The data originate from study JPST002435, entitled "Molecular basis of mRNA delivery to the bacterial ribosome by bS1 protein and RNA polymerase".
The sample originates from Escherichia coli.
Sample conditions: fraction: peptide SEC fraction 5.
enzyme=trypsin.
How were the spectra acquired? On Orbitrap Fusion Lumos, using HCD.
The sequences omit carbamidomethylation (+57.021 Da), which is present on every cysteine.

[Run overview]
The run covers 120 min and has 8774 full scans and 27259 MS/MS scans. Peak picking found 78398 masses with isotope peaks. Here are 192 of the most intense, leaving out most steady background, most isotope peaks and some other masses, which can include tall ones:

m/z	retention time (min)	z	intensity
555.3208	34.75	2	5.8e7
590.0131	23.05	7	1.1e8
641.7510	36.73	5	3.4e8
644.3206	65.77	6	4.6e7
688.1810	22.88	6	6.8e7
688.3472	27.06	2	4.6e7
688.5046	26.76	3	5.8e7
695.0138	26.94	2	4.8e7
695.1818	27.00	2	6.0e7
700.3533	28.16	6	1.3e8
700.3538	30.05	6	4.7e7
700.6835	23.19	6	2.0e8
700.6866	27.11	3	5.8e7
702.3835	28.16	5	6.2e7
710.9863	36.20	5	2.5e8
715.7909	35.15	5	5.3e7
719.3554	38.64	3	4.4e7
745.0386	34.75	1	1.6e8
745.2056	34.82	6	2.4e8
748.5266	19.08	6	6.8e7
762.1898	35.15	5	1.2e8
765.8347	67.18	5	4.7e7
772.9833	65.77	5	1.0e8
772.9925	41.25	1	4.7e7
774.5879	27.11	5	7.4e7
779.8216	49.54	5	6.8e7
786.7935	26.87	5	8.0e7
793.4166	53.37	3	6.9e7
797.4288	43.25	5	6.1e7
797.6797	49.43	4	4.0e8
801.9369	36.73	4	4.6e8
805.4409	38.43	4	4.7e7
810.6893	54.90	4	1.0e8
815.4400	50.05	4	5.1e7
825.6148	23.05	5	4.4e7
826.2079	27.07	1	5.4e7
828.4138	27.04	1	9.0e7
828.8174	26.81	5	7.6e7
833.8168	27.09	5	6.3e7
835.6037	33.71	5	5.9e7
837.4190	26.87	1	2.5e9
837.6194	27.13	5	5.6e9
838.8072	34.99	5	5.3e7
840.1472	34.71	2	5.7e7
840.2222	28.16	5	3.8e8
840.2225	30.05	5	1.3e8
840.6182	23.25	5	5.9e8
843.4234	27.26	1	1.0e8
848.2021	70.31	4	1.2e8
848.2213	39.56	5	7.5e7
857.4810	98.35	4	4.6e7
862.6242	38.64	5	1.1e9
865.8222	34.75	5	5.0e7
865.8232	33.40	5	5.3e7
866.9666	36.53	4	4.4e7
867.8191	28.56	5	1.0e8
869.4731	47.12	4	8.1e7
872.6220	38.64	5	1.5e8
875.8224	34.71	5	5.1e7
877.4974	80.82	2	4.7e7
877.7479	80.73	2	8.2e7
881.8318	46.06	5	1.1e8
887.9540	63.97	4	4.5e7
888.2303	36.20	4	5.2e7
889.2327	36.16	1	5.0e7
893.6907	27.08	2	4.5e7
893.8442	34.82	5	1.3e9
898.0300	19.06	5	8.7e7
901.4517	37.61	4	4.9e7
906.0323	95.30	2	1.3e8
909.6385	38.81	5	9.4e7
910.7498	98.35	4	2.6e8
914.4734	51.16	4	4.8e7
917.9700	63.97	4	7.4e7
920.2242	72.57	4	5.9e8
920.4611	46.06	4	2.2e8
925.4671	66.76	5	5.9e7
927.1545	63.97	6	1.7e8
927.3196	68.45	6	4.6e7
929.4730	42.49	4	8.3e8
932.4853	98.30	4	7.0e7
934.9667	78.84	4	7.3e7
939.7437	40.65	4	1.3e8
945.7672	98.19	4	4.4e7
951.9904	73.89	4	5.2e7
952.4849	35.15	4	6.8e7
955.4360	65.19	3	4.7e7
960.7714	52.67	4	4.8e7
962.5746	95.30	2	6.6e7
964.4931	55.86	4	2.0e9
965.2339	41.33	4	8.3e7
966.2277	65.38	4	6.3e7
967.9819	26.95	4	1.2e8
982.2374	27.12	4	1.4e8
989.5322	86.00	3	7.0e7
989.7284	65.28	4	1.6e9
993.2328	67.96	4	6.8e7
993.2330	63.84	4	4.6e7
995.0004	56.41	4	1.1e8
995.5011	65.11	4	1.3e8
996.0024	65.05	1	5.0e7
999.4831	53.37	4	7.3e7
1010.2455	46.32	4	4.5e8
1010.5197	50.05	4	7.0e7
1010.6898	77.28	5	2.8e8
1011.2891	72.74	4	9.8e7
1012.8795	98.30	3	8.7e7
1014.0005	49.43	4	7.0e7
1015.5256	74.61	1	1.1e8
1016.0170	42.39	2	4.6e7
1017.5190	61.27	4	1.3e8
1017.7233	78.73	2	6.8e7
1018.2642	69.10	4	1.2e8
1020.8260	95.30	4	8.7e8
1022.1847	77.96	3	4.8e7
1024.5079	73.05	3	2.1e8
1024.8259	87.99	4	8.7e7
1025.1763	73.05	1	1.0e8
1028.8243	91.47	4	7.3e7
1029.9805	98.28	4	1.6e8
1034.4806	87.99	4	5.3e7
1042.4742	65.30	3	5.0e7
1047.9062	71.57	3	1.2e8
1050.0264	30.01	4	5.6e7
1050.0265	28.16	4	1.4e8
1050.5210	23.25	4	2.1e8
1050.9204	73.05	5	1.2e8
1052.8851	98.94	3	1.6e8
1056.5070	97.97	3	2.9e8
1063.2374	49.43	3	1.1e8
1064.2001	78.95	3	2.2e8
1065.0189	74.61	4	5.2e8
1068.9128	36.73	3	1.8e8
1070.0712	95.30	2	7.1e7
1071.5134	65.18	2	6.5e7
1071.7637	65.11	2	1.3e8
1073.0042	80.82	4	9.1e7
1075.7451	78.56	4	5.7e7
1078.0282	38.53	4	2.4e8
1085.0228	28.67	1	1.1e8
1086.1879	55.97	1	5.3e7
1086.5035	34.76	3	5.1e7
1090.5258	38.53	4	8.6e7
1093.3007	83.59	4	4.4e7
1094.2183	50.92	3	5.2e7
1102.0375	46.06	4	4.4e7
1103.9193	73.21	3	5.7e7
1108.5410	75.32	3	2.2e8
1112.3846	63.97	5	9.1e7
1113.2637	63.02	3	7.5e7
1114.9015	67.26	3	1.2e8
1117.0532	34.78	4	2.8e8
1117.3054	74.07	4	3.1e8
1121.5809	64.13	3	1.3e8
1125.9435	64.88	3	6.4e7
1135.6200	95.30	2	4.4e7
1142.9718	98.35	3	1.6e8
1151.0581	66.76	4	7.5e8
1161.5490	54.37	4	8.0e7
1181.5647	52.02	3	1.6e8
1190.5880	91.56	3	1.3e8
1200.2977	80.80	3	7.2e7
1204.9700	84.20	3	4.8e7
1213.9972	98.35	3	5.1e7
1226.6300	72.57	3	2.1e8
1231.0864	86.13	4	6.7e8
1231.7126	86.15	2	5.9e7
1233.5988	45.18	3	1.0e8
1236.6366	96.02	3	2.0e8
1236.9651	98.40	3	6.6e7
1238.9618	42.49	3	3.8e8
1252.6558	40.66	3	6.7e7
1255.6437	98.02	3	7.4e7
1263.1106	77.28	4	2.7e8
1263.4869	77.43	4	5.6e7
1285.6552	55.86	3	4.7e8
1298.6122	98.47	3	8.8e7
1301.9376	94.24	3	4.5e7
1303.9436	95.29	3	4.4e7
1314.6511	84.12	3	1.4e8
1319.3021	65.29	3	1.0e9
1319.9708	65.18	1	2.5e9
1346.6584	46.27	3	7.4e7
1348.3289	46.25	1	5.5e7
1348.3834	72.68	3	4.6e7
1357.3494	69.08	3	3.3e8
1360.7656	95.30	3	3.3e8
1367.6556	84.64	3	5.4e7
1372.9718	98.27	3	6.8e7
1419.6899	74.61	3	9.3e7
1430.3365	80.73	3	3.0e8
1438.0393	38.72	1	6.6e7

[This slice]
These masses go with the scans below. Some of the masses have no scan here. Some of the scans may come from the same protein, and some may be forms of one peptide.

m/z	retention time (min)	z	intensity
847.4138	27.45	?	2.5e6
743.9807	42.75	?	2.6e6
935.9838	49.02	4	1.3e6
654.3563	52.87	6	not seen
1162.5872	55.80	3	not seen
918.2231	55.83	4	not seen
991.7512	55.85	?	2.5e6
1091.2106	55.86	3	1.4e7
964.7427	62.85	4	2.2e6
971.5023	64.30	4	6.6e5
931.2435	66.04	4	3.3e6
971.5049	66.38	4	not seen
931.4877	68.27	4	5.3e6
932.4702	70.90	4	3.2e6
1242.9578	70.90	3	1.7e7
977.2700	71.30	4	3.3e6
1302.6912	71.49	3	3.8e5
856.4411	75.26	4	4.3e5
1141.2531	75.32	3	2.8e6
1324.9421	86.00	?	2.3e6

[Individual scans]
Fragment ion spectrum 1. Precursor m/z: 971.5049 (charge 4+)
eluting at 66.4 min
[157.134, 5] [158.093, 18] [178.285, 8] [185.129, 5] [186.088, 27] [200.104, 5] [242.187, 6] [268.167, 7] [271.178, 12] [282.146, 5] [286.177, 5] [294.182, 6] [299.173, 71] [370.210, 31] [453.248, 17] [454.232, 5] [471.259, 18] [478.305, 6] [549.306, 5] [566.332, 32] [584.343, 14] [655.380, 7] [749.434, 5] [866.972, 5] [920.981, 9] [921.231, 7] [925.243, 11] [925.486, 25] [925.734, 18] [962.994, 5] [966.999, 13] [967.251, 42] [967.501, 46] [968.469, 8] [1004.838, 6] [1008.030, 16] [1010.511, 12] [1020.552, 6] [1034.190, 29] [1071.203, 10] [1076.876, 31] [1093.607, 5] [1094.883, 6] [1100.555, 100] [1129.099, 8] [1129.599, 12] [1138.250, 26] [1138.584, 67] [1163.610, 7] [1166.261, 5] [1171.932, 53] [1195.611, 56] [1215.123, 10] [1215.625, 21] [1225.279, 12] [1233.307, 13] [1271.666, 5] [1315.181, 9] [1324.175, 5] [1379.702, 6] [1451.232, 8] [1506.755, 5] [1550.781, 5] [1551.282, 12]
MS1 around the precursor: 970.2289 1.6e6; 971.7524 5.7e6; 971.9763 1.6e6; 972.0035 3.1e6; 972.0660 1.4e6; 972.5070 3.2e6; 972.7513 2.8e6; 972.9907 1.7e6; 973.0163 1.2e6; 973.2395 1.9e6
Proposed peptide: NALATIAQAQE[Methyl]ESLGDNKPADDLLNLE[Methyl]GVDRDLAFK
Reliability: 0.70
Alternative assignments: NALATIAQAQEE[Methyl]SLGDNKPADDLLNLE[Methyl]GVDRDLAFK (prob. 0.15)
Localization is not certain.
Interpreted peaks, taking the likeliest candidate:
int(AL-CO) 157.13
a2 158.09
int(AL) 185.13
b2 186.09
int(AQ) 200.10
int(LAT-H2O) 268.17
a3 271.18
b3-NH3 282.15
int(LAT) 286.18
y2 294.18
b3 299.17
b4 370.21
b5-H2O 453.25
b5-NH3 454.23
b5 471.26
y4 478.31
b6-H2O 566.33
b6 584.34
b7 655.38
y6 749.43
p-H2O(4+) 967.00
p-NH3(4+) 967.25
p-NH3(4+) 13C 967.50
y18(2+) 1008.03
y27(3+) 1010.51
y9 1020.55
y28(3+) 1034.19
y29(3+) 1076.88
y30(3+) 1100.56
y20(2+) 1129.10
y20(2+) 13C 1129.60
y31(3+) 1138.25
y31(3+) 13C 1138.58
y10 1163.61
y32(3+) 1171.93
y33(3+) 1195.61
y22(2+) 1215.12
y22(2+) 13C 1215.63
y34(3+) 1233.31
y23(2+) 1271.67
y24(2+) 1315.18
y25(2+) 1379.70
y26(2+) 1451.23
y27-NH3(2+) 1506.76
y28(2+) 1550.78
y28(2+) 13C 1551.28

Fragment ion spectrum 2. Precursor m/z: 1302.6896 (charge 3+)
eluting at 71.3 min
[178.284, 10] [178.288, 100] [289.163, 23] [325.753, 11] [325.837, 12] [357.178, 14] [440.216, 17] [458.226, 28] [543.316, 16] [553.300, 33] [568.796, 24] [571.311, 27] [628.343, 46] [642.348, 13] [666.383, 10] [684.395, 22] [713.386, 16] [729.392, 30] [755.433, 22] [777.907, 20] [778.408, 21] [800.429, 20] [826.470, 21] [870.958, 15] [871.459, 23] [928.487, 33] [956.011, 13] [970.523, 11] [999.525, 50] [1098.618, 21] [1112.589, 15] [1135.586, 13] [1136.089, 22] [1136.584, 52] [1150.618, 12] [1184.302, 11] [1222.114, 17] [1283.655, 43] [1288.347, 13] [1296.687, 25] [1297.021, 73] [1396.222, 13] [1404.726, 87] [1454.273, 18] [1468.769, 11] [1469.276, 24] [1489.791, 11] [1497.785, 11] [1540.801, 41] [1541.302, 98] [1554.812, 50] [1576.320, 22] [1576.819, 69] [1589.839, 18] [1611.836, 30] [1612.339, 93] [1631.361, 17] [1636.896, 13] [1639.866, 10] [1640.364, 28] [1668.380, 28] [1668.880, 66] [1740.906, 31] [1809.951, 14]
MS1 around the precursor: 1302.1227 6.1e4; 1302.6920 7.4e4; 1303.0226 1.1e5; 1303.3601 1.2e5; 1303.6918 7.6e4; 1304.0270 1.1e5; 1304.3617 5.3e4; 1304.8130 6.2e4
Proposed peptide: AGIDTIIAAGSKPGVIGDVMEGISVGTLFHAQATPLENR
Reliability: 0.99
Interpreted peaks:
y2 289.16
b4 357.18
b5-H2O 440.22
b5 458.23
a6 543.32
b6-H2O 553.30
y10(2+) 568.80
b6 571.31
y5 628.34
b7-H2O 666.38
b7 684.40
y6 729.39
b8 755.43
y14(2+) 777.91
y14(2+) 13C 778.41
y7 800.43
b9 826.47
y16(2+) 870.96
y16(2+) 13C 871.46
y8 928.49
y18(2+) 956.01
b11 970.52
y9 999.53
b12 1098.62
y21(2+) 1135.59
y21(2+) 13C 1136.09
y10 1136.58
y11 1283.66
p-H2O(3+) 1296.69
p-NH3(3+) 1297.02
y27-NH3(2+) 1396.22
y27(2+) 1404.73
b30(2+) 1454.27
y28(2+) 1468.77
y28(2+) 13C 1469.28
b31(2+) 1489.79
y13 1497.79
y30(2+) 1540.80
y30(2+) 13C 1541.30
y14 1554.81
y31(2+) 1576.32
y31(2+) 13C 1576.82
y32(2+) 1611.84
y32(2+) 13C 1612.34
b34-NH3(2+) 1631.36
b18 1636.90
b34(2+) 1639.87
b34(2+) 13C 1640.36
y33(2+) 1668.38
y33(2+) 13C 1668.88
y16 1740.91

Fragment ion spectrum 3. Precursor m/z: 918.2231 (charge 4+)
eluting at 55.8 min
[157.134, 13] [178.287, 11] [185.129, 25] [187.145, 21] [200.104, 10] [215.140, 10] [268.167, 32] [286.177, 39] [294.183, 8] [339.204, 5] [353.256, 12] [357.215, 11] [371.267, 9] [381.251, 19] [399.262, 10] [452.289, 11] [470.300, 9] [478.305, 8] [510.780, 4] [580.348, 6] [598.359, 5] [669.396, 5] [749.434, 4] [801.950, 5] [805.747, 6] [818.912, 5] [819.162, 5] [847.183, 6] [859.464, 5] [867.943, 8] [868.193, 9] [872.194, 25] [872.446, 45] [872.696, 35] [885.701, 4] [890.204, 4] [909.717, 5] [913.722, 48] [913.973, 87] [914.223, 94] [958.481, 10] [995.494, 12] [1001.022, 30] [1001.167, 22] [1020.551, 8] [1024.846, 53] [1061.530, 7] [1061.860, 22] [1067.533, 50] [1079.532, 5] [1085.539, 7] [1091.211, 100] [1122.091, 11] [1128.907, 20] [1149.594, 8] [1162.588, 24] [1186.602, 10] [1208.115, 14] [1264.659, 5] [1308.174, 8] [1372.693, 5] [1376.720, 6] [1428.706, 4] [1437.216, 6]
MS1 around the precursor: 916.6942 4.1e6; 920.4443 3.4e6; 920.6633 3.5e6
Proposed peptide: LATIAQAQEESLGDNKPADDLLNLEGVDRDLAFK
Reliability: 0.99
Interpreted peaks:
a2 157.13
b2 185.13
int(TI-CO) 187.15
int(AQ) 200.10
int(TI) 215.14
b3-H2O 268.17
b3 286.18
y2 294.18
int(ATIA) 357.22
a4 371.27
b4-H2O 381.25
b4 399.26
b5-H2O 452.29
b5 470.30
y4 478.31
y9(2+) 510.78
b6-H2O 580.35
b6 598.36
b7 669.40
y6 749.43
y14(2+) 801.95
y22(3+) 805.75
y15(2+) 859.46
y32(4+) 872.19
y24(3+) 872.45
p-H2O(4+) 913.72
p-NH3(4+) 913.97
p-NH3(4+) 13C 914.22
y26(3+) 958.48
y18(2+) 1001.02
y27(3+) 1001.17
y9 1020.55
y28(3+) 1024.85
y29(3+) 1067.53
y30(3+) 1091.21
y20(2+) 1122.09
y31(3+) 1128.91
y10 1149.59
y32(3+) 1162.59
y22(2+) 1208.12
y23(2+) 1264.66
y24(2+) 1308.17
y25(2+) 1372.69
y12 1376.72
y26-NH3(2+) 1428.71
y26(2+) 1437.22

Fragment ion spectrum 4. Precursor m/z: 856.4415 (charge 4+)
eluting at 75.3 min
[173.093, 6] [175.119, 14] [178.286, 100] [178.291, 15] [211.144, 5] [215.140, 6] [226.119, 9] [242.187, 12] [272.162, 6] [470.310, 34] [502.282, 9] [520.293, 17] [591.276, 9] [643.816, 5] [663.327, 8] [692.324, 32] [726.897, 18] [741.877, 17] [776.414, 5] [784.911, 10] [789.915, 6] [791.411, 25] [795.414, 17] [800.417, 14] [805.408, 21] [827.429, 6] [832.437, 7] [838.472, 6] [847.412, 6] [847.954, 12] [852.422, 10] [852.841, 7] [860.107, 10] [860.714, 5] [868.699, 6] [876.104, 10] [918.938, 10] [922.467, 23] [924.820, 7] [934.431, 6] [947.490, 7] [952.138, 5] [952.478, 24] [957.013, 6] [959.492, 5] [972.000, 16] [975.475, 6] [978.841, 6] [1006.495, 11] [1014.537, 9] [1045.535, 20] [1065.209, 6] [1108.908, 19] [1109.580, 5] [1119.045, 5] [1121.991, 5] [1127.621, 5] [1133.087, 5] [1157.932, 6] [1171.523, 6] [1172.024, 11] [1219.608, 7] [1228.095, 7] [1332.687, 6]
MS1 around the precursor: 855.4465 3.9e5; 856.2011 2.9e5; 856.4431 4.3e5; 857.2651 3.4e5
Proposed peptide: TAVSEPLFPNYLFVEFDPEVIHTTTINATR as its M+1 isotope
Reliability: 0.90
Interpreted peaks:
b2 173.09
y1 175.12
b3 272.16
y13(2+) 726.90
y21(3+) 827.43
y16(2+) 922.47
y17(2+) 972.00
y25(3+) 978.84
y9 1014.54
y18(2+) 1045.54
y10 1127.62
b11 1219.61
b12 1332.69

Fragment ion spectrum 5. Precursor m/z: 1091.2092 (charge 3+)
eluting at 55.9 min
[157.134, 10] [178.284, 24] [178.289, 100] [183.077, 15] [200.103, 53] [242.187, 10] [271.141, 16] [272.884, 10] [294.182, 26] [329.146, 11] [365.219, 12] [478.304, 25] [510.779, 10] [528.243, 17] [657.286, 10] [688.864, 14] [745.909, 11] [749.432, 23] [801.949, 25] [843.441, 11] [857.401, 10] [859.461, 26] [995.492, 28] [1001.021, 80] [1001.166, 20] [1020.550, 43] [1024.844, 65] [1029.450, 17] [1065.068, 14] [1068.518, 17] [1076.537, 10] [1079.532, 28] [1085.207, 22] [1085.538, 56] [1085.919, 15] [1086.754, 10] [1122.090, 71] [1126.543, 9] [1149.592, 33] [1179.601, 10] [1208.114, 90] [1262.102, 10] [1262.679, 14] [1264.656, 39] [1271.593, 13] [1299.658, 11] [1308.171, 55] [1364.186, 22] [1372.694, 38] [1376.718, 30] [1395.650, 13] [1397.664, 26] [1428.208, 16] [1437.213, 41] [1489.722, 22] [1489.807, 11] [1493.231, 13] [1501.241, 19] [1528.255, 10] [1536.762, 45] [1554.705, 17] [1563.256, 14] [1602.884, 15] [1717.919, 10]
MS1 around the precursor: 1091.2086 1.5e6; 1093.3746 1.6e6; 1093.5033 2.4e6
Compared with scan 3, the neutral mass is about 398.26 Da lighter. The peaks in common include that scan's y20(2+), y22(2+), y23(2+), y24(2+), y25(2+), y26(2+), y27(3+) and y28(3+). Shifted by that mass: that scan's b6 to 200.10 (b2 here), b7 to 271.14 (b3 here).
Proposed peptide: AQAQEESLGDNKPADDLLNLEGVDRDLAFK
Reliability: 0.99
Interpreted peaks:
b2-NH3 183.08
b2 200.10
b3 271.14
y2 294.18
int(AQE) 329.15
y3 365.22
y4 478.30
y9(2+) 510.78
b5 528.24
b6 657.29
y12(2+) 688.86
y6 749.43
y14(2+) 801.95
b8 857.40
y15(2+) 859.46
y18(2+) 1001.02
y27(3+) 1001.17
y9 1020.55
y28(3+) 1024.84
b10 1029.45
y19(2+) 1065.07
p-H2O(3+) 1085.21
p-NH3(3+) 1085.54
y20(2+) 1122.09
b21(2+) 1126.54
y10 1149.59
y21(2+) 1179.60
y22(2+) 1208.11
b24(2+) 1262.10
y11 1262.68
y23(2+) 1264.66
b12 1271.59
y24-NH3(2+) 1299.66
y24(2+) 1308.17
y25-NH3(2+) 1364.19
y25(2+) 1372.69
y12 1376.72
b26(2+) 1397.66
y26-H2O(2+) 1428.21
y26(2+) 1437.21
b28(2+) 1489.72
y13 1489.81
y27(2+) 1501.24
y28-NH3(2+) 1528.26
y28(2+) 1536.76
b15 1554.71
b29(2+) 1563.26
y14 1602.88
y15 1717.92

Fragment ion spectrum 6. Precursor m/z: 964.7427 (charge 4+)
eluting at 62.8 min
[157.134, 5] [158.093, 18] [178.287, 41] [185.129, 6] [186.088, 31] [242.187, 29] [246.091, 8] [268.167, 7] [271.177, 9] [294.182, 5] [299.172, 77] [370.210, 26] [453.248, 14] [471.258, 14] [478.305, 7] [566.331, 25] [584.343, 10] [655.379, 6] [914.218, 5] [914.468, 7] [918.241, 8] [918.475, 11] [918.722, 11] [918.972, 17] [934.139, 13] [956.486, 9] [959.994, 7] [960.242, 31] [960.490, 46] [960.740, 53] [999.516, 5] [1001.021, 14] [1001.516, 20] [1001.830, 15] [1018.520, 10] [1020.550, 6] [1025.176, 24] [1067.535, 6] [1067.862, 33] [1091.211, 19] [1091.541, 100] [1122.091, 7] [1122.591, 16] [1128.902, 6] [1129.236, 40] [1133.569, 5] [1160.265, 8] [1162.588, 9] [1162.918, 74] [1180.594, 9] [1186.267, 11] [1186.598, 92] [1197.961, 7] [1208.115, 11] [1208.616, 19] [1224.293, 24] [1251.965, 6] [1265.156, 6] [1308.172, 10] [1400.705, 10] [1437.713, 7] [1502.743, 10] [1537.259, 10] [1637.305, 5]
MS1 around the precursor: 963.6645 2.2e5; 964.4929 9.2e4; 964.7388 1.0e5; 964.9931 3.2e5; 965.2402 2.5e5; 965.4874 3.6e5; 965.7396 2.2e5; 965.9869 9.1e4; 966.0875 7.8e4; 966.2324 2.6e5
Proposed peptide: NALATIAQAQEESLGDN[Deamidated]KPADDLLNLEGVDRDLAFK
Reliability: 0.40
Alternative assignments: NALATIAQAQEESLGDNKPADDLLN[Deamidated]LEGVDRDLAFK (prob. 0.25); NALATIAQAQEESLGDNKPADDLLNLEGVDRDLAFK as its M+1 isotope (prob. 0.15); NALATIAQAQ[Deamidated]EESLGDNKPADDLLNLEGVDRDLAFK (prob. 0.05)
Interpreted peaks, taking the likeliest candidate:
int(AL-CO) 157.13
a2 158.09
int(AL) 185.13
b2 186.09
a3 271.18
y2 294.18
b3 299.17
b4 370.21
b5-H2O 453.25
b5 471.26
y4 478.31
b6-H2O 566.33
b6 584.34
b7 655.38
y34(4+) 918.48
y34(4+) 13C 918.72
y34(4+) 13C2 918.97
p-H2O(4+) 960.24
p-NH3(4+) 960.49
p-NH3(4+) 13C 960.74
y18(2+) 1001.02
y18(2+) 13C 1001.52
y9 1020.55
y28(3+) 1025.18
y29(3+) 1067.86
y30(3+) 1091.54
y20(2+) 1122.59
y31(3+) 1129.24
y32(3+) 1162.92
y33(3+) 1186.60
y22(2+) 1208.62
y34(3+) 1224.29
y23(2+) 1265.16
y26(2+) 1437.71
y28(2+) 1537.26

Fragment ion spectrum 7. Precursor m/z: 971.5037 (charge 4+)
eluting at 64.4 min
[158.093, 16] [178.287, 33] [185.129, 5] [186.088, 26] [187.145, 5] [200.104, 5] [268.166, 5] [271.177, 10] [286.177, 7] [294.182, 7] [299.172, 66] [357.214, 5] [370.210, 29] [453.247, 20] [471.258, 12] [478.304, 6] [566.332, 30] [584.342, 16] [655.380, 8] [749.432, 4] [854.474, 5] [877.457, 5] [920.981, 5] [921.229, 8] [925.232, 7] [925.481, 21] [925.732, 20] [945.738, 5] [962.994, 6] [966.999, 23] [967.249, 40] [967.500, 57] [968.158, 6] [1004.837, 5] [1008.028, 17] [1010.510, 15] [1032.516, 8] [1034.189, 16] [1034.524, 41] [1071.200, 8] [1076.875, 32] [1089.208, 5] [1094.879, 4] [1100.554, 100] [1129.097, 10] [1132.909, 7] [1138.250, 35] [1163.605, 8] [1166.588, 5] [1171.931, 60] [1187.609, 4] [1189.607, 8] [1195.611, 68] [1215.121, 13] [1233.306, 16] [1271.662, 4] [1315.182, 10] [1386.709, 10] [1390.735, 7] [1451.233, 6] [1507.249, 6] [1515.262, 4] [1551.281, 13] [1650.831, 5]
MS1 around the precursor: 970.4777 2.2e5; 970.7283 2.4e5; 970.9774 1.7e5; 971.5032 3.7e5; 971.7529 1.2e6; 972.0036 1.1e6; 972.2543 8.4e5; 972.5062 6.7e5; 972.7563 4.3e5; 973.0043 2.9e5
Proposed peptide: NALATIAQAQEE[Methyl]SLGDNKPADDLLNLE[Methyl]GVDRDLAFK
Reliability: 0.50
Alternative assignments: NALATIAQAQEE[Methyl]SLGDNKPADDLLNLEGVD[Methyl]RDLAFK (prob. 0.20); NALATIAQAQE[Methyl]ESLGDNKPADDLLNLE[Methyl]GVDRDLAFK (prob. 0.10)
Localization is not certain.
Interpreted peaks, taking the likeliest candidate:
a2 158.09
int(AL) 185.13
b2 186.09
int(AQ) 200.10
int(LAT-H2O) 268.17
a3 271.18
int(LAT) 286.18
y2 294.18
b3 299.17
int(ALAT) 357.21
b4 370.21
b5-H2O 453.25
b5 471.26
y4 478.30
b6-H2O 566.33
b6 584.34
b7 655.38
y6 749.43
b9 854.47
y34(4+) 925.23
y34(4+) 13C 925.48
y34(4+) 13C2 925.73
p-H2O(4+) 967.00
p-NH3(4+) 967.25
p-NH3(4+) 13C 967.50
y18(2+) 1008.03
y27(3+) 1010.51
y28(3+) 1034.19
y28(3+) 13C 1034.52
y29(3+) 1076.88
y30(3+) 1100.55
y20(2+) 1129.10
y31(3+) 1138.25
y10 1163.61
y32(3+) 1171.93
y33(3+) 1195.61
y22(2+) 1215.12
y34(3+) 1233.31
y23(2+) 1271.66
y24(2+) 1315.18
y25(2+) 1386.71
y12 1390.74
y26(2+) 1451.23
y27(2+) 1515.26

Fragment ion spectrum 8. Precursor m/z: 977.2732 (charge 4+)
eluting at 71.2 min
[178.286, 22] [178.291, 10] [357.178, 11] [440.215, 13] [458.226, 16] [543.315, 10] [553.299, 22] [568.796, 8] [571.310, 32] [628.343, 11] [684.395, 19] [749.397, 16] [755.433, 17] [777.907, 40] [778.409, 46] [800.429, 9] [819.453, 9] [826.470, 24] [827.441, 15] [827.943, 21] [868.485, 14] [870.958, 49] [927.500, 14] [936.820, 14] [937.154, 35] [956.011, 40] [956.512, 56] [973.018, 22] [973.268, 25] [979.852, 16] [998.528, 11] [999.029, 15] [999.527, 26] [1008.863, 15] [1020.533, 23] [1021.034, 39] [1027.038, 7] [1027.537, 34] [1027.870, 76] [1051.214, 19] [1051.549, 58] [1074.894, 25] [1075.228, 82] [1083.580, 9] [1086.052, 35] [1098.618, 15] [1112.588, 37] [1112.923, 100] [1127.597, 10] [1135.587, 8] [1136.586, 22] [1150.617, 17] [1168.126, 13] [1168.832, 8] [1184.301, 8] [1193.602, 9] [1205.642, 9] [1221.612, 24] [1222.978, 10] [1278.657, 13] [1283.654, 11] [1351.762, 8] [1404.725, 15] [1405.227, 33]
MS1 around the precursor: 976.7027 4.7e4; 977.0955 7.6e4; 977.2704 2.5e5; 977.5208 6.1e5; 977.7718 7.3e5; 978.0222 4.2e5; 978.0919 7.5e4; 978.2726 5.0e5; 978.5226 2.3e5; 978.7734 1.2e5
The same neutral mass as scan 2, at another charge and at about the same time. Shared peaks include that scan's y10, y10(2+), y11, y14(2+), y16(2+), y18(2+), y21(2+) and y27(2+).
Proposed peptide: AGIDTIIAAGSKPGVIGDVMEGISVGTLFHAQATPLENR
Reliability: 0.99
Interpreted peaks:
b4 357.18
b5-H2O 440.22
b5 458.23
a6 543.32
b6-H2O 553.30
y10(2+) 568.80
b6 571.31
y5 628.34
b7 684.40
y13(2+) 749.40
b8 755.43
y14(2+) 777.91
y14(2+) 13C 778.41
y7 800.43
b9 826.47
y15(2+) 827.44
y15(2+) 13C 827.94
b19(2+) 868.49
y16(2+) 870.96
y17(2+) 927.50
y27(3+) 936.82
y27(3+) 13C 937.15
y18(2+) 956.01
y18(2+) 13C 956.51
p-NH3(4+) 973.02
p-NH3(4+) 13C 973.27
b21(2+) 998.53
b21(2+) 13C 999.03
y9 999.53
y19(2+) 1020.53
y19(2+) 13C 1021.03
b22(2+) 1027.04
y30(3+) 1027.54
y30(3+) 13C 1027.87
y31(3+) 1051.21
y31(3+) 13C 1051.55
y32(3+) 1074.89
y32(3+) 13C 1075.23
b23(2+) 1083.58
y20(2+) 1086.05
b12 1098.62
y33(3+) 1112.59
y33(3+) 13C 1112.92
y21(2+) 1135.59
y10 1136.59
b25-NH3(2+) 1168.13
y23(2+) 1221.61
y11 1283.65
b15 1351.76
y27(2+) 1404.73
y27(2+) 13C 1405.23

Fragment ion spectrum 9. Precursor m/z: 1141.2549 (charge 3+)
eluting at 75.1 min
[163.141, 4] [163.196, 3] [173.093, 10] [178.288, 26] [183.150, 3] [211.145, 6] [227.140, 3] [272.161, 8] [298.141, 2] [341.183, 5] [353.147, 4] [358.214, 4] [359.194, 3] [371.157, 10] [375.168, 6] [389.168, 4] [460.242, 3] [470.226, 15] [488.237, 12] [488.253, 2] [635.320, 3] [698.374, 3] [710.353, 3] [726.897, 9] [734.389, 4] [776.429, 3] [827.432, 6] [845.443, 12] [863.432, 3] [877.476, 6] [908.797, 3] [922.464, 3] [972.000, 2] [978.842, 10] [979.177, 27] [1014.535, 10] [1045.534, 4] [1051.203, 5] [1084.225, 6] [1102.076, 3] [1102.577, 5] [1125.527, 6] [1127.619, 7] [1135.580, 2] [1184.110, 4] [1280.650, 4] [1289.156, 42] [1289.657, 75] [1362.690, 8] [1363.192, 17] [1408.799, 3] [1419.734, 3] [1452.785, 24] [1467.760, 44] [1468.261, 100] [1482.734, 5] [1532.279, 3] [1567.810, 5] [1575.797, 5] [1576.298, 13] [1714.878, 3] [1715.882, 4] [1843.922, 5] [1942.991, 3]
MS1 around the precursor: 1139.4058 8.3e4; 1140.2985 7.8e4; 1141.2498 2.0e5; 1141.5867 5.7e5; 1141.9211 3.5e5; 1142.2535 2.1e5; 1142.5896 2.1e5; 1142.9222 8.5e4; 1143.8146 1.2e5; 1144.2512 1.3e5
Proposed peptide: TAVSEPLFPNYLFVEFDPEVIHTTTINATR
Reliability: 0.99
Interpreted peaks:
b2 173.09
int(PL-CO) 183.15
int(PL) 211.15
b3 272.16
b4-H2O 341.18
int(PLF) 358.21
b4 359.19
int(PNY) 375.17
a5 460.24
b5-H2O 470.23
b5 488.24
int(PNYL) 488.25
int(PNYLF) 635.32
b7 698.37
y13(2+) 726.90
int(PNYLFV) 734.39
y7 776.43
b8-H2O 827.43
b8 845.44
y8 877.48
y16(2+) 922.46
y17(2+) 972.00
y9 1014.54
y18(2+) 1045.53
y19(2+) 1102.08
y19(2+) 13C 1102.58
y10 1127.62
p-NH3(3+) 1135.58
y22-NH3(2+) 1280.65
y22(2+) 1289.16
y22(2+) 13C 1289.66
y23(2+) 1362.69
y23(2+) 13C 1363.19
y13 1452.79
y25(2+) 1467.76
y25(2+) 13C 1468.26
y26(2+) 1532.28
y14 1567.81
y27(2+) 1575.80
y27(2+) 13C 1576.30
y15 1714.88
y15 13C 1715.88
y16 1843.92
y17 1942.99

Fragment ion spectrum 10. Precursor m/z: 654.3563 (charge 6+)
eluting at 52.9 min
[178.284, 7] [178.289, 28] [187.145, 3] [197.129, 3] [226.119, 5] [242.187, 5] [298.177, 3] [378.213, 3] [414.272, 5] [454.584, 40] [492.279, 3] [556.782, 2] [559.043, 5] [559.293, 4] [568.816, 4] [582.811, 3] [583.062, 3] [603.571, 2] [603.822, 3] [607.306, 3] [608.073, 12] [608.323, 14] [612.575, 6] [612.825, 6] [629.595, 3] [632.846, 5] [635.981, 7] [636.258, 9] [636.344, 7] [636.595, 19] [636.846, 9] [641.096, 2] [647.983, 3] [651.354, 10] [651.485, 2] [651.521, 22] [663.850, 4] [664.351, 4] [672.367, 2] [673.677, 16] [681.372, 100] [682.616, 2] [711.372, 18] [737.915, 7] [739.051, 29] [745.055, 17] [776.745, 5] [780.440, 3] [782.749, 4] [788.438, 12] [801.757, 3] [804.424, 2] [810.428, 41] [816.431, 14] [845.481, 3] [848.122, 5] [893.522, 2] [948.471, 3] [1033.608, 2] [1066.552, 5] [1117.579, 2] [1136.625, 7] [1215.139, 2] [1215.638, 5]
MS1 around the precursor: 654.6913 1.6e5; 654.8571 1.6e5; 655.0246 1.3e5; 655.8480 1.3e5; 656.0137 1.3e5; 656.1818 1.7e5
Proposed peptide: RRDDLVPEMTLQANHELLTLTLPQGWLTQHPLGK
Reliability: 0.90
Interpreted peaks:
int(VP) 197.13
int(PQ) 226.12
b6(2+) 378.21
y4 414.27
y12(3+) 454.58
y13(3+) 492.28
b9(2+) 556.78
y10(2+) 568.82
b10(2+) 607.31
y11(2+) 632.85
b16(3+) 635.98
p-H2O(6+) 651.35
p-NH3(6+) 651.52
b11(2+) 663.85
b11(2+) 13C 664.35
y12-H2O(2+) 672.37
b17(3+) 673.68
y12(2+) 681.37
b18(3+) 711.37
y13(2+) 737.92
b19(3+) 745.06
y7 780.44
b20(3+) 782.75
y14(2+) 788.44
b21(3+) 816.43
y8 893.52
b18(2+) 1066.55
y10 1136.63
b21-H2O(2+) 1215.14
b21-NH3(2+) 1215.64

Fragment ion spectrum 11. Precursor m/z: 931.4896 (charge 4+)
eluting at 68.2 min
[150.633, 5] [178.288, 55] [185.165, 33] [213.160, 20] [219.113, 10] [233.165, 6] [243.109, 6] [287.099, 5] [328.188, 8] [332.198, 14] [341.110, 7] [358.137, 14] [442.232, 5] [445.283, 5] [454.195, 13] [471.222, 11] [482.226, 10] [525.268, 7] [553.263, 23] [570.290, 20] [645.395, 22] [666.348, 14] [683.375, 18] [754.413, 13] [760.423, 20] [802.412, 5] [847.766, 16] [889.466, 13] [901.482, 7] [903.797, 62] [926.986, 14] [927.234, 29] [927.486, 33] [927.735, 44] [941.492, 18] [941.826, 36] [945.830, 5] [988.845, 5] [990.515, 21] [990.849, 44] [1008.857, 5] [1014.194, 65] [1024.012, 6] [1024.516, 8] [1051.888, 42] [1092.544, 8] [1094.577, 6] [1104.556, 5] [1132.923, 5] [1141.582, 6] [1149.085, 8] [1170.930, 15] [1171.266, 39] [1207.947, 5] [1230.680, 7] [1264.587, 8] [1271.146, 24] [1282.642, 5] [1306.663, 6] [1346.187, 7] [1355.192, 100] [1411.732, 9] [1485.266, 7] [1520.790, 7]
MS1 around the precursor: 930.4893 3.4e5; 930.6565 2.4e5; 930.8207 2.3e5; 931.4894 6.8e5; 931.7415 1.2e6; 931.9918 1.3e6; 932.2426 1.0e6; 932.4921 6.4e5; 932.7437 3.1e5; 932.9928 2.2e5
Proposed peptide: LVDNGAIAFIPAPFLHAVRDELVCSQEN[Deamidated]GTVQIK
Reliability: 0.98
Interpreted peaks:
a2 185.17
b2 213.16
int(AF) 219.11
int(NGA) 243.11
int(DNG) 287.10
b3 328.19
int(IAF) 332.20
int(DNGA) 358.14
b4 442.23
int(IAFI) 445.28
b5-NH3 482.23
b6-NH3 553.26
b6 570.29
y6 645.40
b7-NH3 666.35
b7 683.38
b8 754.41
y7 760.42
y22(3+) 847.77
y8 889.47
b9 901.48
y24(3+) 903.80
p-H2O(4+) 926.99
p-NH3(4+) 927.23
p-NH3(4+) 13C 927.49
p-NH3(4+) 13C2 927.74
y25(3+) 941.49
y25(3+) 13C 941.83
y26(3+) 990.52
y26(3+) 13C 990.85
y27(3+) 1014.19
y18(2+) 1024.01
y18(2+) 13C 1024.52
y28(3+) 1051.89
y19(2+) 1092.54
y30(3+) 1094.58
y10 1104.56
y20(2+) 1149.09
y32(3+) 1170.93
y32(3+) 13C 1171.27
y11 1264.59
y22(2+) 1271.15
y23(2+) 1306.66
y24-H2O(2+) 1346.19
y24(2+) 1355.19
y25(2+) 1411.73
y26(2+) 1485.27
y27(2+) 1520.79

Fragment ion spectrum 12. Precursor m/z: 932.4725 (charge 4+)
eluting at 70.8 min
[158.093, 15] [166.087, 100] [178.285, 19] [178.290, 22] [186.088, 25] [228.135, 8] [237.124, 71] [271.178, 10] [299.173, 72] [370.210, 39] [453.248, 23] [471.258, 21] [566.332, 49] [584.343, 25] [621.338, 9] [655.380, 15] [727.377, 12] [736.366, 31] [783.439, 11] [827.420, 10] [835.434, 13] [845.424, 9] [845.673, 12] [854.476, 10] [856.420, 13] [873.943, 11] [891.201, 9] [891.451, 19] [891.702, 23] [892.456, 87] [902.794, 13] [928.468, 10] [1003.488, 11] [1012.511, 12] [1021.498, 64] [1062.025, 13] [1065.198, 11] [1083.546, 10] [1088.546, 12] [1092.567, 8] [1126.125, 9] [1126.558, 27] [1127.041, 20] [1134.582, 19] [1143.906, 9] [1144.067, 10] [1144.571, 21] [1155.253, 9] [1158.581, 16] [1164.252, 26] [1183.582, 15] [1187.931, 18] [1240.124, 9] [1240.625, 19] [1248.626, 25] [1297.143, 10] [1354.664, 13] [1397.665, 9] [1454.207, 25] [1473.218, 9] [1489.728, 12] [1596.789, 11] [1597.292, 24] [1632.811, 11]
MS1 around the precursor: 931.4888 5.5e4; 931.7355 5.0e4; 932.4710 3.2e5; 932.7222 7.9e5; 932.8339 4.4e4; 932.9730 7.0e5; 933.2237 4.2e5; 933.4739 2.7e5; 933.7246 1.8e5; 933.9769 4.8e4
Proposed peptide: NALATIAQAQEESLGDNKPADDLLNLEGVDRDLAF
Reliability: 0.99
Interpreted peaks:
a2 158.09
y1 166.09
b2 186.09
int(LN) 228.14
y2 237.12
a3 271.18
b3 299.17
b4 370.21
b5-H2O 453.25
b5 471.26
b6-H2O 566.33
b6 584.34
y5 621.34
b7 655.38
y6 736.37
b8 783.44
y7 835.43
b9 854.48
y8 892.46
y17-NH3(2+) 928.47
y9-H2O 1003.49
y9 1021.50
b32(3+) 1126.56
b22(2+) 1127.04
y10 1134.58
y21(2+) 1144.07
y21(2+) 13C 1144.57
b33(3+) 1164.25
b23(2+) 1183.58
b34(3+) 1187.93
b24(2+) 1240.12
b12 1240.63
y11 1248.63
b25(2+) 1297.14

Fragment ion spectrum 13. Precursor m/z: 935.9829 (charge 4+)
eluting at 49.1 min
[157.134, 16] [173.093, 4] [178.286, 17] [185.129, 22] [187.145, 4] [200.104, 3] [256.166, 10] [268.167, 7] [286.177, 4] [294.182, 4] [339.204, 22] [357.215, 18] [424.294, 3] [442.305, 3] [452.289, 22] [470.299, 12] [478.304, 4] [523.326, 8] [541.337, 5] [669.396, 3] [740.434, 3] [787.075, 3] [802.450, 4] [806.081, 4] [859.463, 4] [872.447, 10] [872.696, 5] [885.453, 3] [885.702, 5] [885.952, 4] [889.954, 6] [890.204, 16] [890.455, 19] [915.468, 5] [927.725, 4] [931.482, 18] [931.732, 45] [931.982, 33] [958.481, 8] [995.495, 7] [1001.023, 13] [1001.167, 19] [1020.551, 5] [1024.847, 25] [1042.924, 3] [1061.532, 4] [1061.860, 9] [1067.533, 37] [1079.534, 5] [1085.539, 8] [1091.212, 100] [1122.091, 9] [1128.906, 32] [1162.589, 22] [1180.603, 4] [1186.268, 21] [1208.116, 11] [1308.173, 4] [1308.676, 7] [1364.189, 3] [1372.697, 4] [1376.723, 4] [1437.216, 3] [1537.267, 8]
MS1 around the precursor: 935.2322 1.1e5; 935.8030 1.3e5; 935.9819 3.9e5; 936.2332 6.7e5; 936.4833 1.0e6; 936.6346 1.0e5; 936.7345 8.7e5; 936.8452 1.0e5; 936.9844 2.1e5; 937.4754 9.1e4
Against scan 3, the neutral mass is about 71.04 Da heavier. Shared peaks include that scan's y26(2+), y26(3+), y27(3+), y28(3+), y29(3+), y30(3+), y31(3+) and y32(3+). Moved by the same mass: scan 3's b2 to 256.17 (b3 here), b3 to 357.22 (b4 here), b4 to 470.30 (b5 here), b5 to 541.34 (b6 here), b6 to 669.40 (b7 here).
Proposed peptide: ALATIAQAQEESLGDNKPADDLLNLEGVDRDLAFK
Reliability: 0.99
Interpreted peaks:
a2 157.13
int(AT) 173.09
b2 185.13
int(AQ) 200.10
b3 256.17
int(LAT-H2O) 268.17
int(LAT) 286.18
y2 294.18
b4-H2O 339.20
b4 357.22
a5 442.31
b5-H2O 452.29
b5 470.30
y4 478.30
b6-H2O 523.33
b6 541.34
b7 669.40
b8 740.43
y15(2+) 859.46
y24(3+) 872.45
y33(4+) 889.95
y33(4+) 13C 890.20
y33(4+) 13C2 890.46
y25(3+) 915.47
p-H2O(4+) 931.48
p-NH3(4+) 931.73
p-NH3(4+) 13C 931.98
y26(3+) 958.48
y18(2+) 1001.02
y27(3+) 1001.17
y9 1020.55
y28(3+) 1024.85
y29(3+) 1067.53
y30(3+) 1091.21
y20(2+) 1122.09
y31(3+) 1128.91
y32(3+) 1162.59
y33(3+) 1186.27
y22(2+) 1208.12
y24(2+) 1308.17
b13-H2O 1308.68
y25-NH3(2+) 1364.19
y25(2+) 1372.70
y12 1376.72
y26(2+) 1437.22

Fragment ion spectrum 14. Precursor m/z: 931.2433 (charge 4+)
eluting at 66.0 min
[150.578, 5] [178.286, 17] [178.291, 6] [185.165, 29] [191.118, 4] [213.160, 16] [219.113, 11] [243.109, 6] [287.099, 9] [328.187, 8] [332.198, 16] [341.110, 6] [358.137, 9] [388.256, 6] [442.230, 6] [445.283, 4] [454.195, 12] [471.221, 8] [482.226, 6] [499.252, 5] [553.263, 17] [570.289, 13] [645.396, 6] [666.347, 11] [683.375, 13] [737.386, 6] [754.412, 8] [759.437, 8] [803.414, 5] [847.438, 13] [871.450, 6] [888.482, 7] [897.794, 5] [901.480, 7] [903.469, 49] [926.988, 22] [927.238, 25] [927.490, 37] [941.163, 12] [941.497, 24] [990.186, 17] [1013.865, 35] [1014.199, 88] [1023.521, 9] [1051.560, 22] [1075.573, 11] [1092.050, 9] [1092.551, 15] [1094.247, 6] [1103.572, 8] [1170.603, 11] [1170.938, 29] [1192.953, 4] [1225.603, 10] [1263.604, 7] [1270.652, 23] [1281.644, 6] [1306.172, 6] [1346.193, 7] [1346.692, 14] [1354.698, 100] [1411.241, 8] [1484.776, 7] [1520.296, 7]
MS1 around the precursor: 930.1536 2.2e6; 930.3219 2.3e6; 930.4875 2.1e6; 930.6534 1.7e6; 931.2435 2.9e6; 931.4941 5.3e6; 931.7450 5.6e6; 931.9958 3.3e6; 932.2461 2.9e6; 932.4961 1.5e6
Relative to scan 11, this peptide measures about 0.99 Da lighter. The peaks in common include scan 11's b2, b3, b4, b6, b7, b8, b9 and y6. Moved by the same mass, divided by the ion's charge: scan 11's y7 to 759.44, y8 to 888.48, y10 to 1103.57, y11 to 1263.60, y18(2+) to 1023.52.
Proposed peptide: LVDNGAIAFIPAPFLHAVRDELVCSQENGTVQIK
Reliability: 0.99
Interpreted peaks:
a2 185.17
int(AF-CO) 191.12
b2 213.16
int(AF) 219.11
int(NGA) 243.11
int(DNG) 287.10
b3 328.19
int(IAF) 332.20
int(DNGA) 358.14
y3 388.26
b4 442.23
int(IAFI) 445.28
b5-NH3 482.23
b5 499.25
b6-NH3 553.26
b6 570.29
y6 645.40
b7-NH3 666.35
b7 683.38
b8-NH3 737.39
b8 754.41
y7 759.44
y22(3+) 847.44
y8-NH3 871.45
y8 888.48
b9 901.48
y24(3+) 903.47
p-NH3(4+) 926.99
p-NH3(4+) 13C 927.24
p-NH3(4+) 13C2 927.49
y25(3+) 941.16
y25(3+) 13C 941.50
y26(3+) 990.19
y27(3+) 1013.87
y27(3+) 13C 1014.20
y18(2+) 1023.52
y28(3+) 1051.56
y19(2+) 1092.05
y19(2+) 13C 1092.55
y30(3+) 1094.25
y10 1103.57
y32(3+) 1170.60
y32(3+) 13C 1170.94
y11 1263.60
y22(2+) 1270.65
y23(2+) 1306.17
y24-NH3(2+) 1346.19
y24-NH3(2+) 13C 1346.69
y24(2+) 1354.70
y25(2+) 1411.24
y26(2+) 1484.78
y27(2+) 1520.30

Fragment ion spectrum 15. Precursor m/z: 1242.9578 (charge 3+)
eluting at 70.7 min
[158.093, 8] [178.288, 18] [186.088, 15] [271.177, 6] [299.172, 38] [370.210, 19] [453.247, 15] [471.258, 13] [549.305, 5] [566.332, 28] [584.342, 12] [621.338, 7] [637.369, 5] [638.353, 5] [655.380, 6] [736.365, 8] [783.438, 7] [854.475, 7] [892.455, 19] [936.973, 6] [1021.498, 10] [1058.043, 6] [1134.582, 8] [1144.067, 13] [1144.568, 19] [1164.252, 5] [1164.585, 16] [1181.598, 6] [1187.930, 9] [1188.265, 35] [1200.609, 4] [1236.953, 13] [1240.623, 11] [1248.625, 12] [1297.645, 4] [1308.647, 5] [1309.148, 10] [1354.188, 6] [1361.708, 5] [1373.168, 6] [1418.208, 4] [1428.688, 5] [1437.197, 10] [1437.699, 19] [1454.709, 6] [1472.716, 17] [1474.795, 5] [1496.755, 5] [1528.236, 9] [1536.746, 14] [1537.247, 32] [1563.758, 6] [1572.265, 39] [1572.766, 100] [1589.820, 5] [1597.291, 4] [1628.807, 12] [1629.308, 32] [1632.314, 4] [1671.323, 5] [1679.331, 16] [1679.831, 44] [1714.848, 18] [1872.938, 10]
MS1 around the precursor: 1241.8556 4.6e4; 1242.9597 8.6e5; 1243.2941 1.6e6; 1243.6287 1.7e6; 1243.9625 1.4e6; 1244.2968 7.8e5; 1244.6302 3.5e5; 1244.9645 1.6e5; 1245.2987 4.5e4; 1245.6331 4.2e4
The same neutral mass as scan 12, in a different charge state and at about the same time. Recurring here: scan 12's b12, y5, y6, y8, y9, y10, y11 and y21(2+).
Proposed peptide: NALATIAQAQEESLGDNKPADDLLNLEGVDRDLAF
Reliability: 0.99
Interpreted peaks:
a2 158.09
b2 186.09
a3 271.18
b3 299.17
b4 370.21
b5-H2O 453.25
b5 471.26
b6-H2O 566.33
b6 584.34
y5 621.34
b7-H2O 637.37
b7-NH3 638.35
b7 655.38
y6 736.37
b8 783.44
b9 854.48
y8 892.46
y17(2+) 936.97
y9 1021.50
y19(2+) 1058.04
y10 1134.58
y21(2+) 1144.07
y21(2+) 13C 1144.57
y22(2+) 1200.61
p-H2O(3+) 1236.95
b12 1240.62
y11 1248.63
y24(2+) 1308.65
y24(2+) 13C 1309.15
y12 1361.71
y25(2+) 1373.17
b27(2+) 1418.21
y26-NH3(2+) 1428.69
y26(2+) 1437.20
y26(2+) 13C 1437.70
y27(2+) 1472.72
y13 1474.80
y28-NH3(2+) 1528.24
y28(2+) 1536.75
y28(2+) 13C 1537.25
y29-NH3(2+) 1563.76
y29(2+) 1572.27
y29(2+) 13C 1572.77
y14 1589.82
y30(2+) 1628.81
y30(2+) 13C 1629.31
y31(2+) 1679.33
y31(2+) 13C 1679.83
y32(2+) 1714.85
y17 1872.94

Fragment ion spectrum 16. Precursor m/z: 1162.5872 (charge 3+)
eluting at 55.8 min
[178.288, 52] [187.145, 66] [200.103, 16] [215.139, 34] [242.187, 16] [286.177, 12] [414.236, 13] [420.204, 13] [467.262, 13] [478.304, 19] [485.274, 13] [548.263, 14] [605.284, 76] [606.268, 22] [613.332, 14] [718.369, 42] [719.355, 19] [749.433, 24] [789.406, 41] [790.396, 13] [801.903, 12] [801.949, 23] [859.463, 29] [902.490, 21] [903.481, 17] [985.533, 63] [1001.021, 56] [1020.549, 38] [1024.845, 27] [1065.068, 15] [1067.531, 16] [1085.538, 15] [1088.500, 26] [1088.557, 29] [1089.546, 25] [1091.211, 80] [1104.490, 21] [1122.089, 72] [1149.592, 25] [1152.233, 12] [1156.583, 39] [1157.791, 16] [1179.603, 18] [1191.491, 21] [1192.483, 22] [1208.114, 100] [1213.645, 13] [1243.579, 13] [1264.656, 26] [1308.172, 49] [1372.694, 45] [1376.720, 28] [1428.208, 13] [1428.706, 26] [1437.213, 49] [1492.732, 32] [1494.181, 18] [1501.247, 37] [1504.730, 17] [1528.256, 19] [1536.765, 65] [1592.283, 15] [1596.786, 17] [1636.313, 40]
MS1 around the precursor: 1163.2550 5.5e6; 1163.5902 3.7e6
Against scan 3, the neutral mass is about 184.12 Da lighter. Recurring here: that scan's y20(2+), y22(2+), y23(2+), y24(2+), y25(2+), y26(2+), y29(3+) and y30(3+). Moved by the same mass: that scan's b4 to 215.14 (b2 here), b5 to 286.18 (b3 here), b6 to 414.24 (b4 here), b7 to 485.27 (b5 here).
Proposed peptide: TIAQAQEESLGDNKPADDLLNLEGVDRDLAFK
Reliability: 0.99
Interpreted peaks:
a2 187.15
int(AQ) 200.10
b2 215.14
b3 286.18
b4 414.24
b5-H2O 467.26
y4 478.30
b5 485.27
b6 613.33
y6 749.43
y14(2+) 801.95
y15(2+) 859.46
y18(2+) 1001.02
y9 1020.55
y19(2+) 1065.07
y29(3+) 1067.53
y30(3+) 1091.21
y20(2+) 1122.09
y10 1149.59
p-H2O(3+) 1156.58
y21(2+) 1179.60
y22(2+) 1208.11
b12 1243.58
y23(2+) 1264.66
y24(2+) 1308.17
y25(2+) 1372.69
y12 1376.72
y26-H2O(2+) 1428.21
y26-NH3(2+) 1428.71
y26(2+) 1437.21
y27-NH3(2+) 1492.73
y27(2+) 1501.25
b28(2+) 1504.73
y28-NH3(2+) 1528.26
y28(2+) 1536.77
y29-NH3(2+) 1592.28
b30(2+) 1596.79
y30(2+) 1636.31

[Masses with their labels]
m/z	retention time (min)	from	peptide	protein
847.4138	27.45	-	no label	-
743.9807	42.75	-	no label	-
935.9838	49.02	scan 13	ALATIAQAQEESLGDNKPADDLLNLEGVDRDLAFK	nusA
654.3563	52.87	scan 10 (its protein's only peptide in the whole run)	RRDDLVPEMTLQANHELLTLTLPQGWLTQHPLGK	gppA (rests on one peptide)
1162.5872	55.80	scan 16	TIAQAQEESLGDNKPADDLLNLEGVDRDLAFK	nusA
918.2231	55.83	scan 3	LATIAQAQEESLGDNKPADDLLNLEGVDRDLAFK	nusA
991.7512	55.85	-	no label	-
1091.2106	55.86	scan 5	AQAQEESLGDNKPADDLLNLEGVDRDLAFK	nusA
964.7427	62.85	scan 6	NALATIAQAQEESLGDN[Deamidated]KPADDLLNLEGVDRDLAFK (modification uncertain)	nusA
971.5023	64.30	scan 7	NALATIAQAQEE[Methyl]SLGDNKPADDLLNLE[Methyl]GVDRDLAFK (only a guess)	nusA, if the peptide is right
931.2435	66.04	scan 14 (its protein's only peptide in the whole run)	LVDNGAIAFIPAPFLHAVRDELVCSQENGTVQIK	rnb (rests on one peptide)
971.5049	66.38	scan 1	NALATIAQAQE[Methyl]ESLGDNKPADDLLNLE[Methyl]GVDRDLAFK (site uncertain)	nusA
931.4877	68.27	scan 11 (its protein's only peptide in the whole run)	LVDNGAIAFIPAPFLHAVRDELVCSQEN[Deamidated]GTVQIK	rnb (rests on one peptide)
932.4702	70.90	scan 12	NALATIAQAQEESLGDNKPADDLLNLEGVDRDLAF	nusA
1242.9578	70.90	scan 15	NALATIAQAQEESLGDNKPADDLLNLEGVDRDLAF	nusA
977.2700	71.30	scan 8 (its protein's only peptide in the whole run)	AGIDTIIAAGSKPGVIGDVMEGISVGTLFHAQATPLENR	proB (rests on one peptide)
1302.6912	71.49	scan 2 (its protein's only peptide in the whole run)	AGIDTIIAAGSKPGVIGDVMEGISVGTLFHAQATPLENR	proB (rests on one peptide)
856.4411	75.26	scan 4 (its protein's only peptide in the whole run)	TAVSEPLFPNYLFVEFDPEVIHTTTINATR as its M+1 isotope	rfaH (rests on one peptide)
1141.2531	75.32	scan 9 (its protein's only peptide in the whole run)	TAVSEPLFPNYLFVEFDPEVIHTTTINATR	rfaH (rests on one peptide)
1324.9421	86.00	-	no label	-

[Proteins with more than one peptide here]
- Scans 1, 3, 5, 6, 12, 13, 15 and 16: 6 peptides of Transcription termination/antitermination protein NusA (nusA, P0AFF8). These scans cover residues 412-447 of its 495 residues. Scan 7 may belong here too.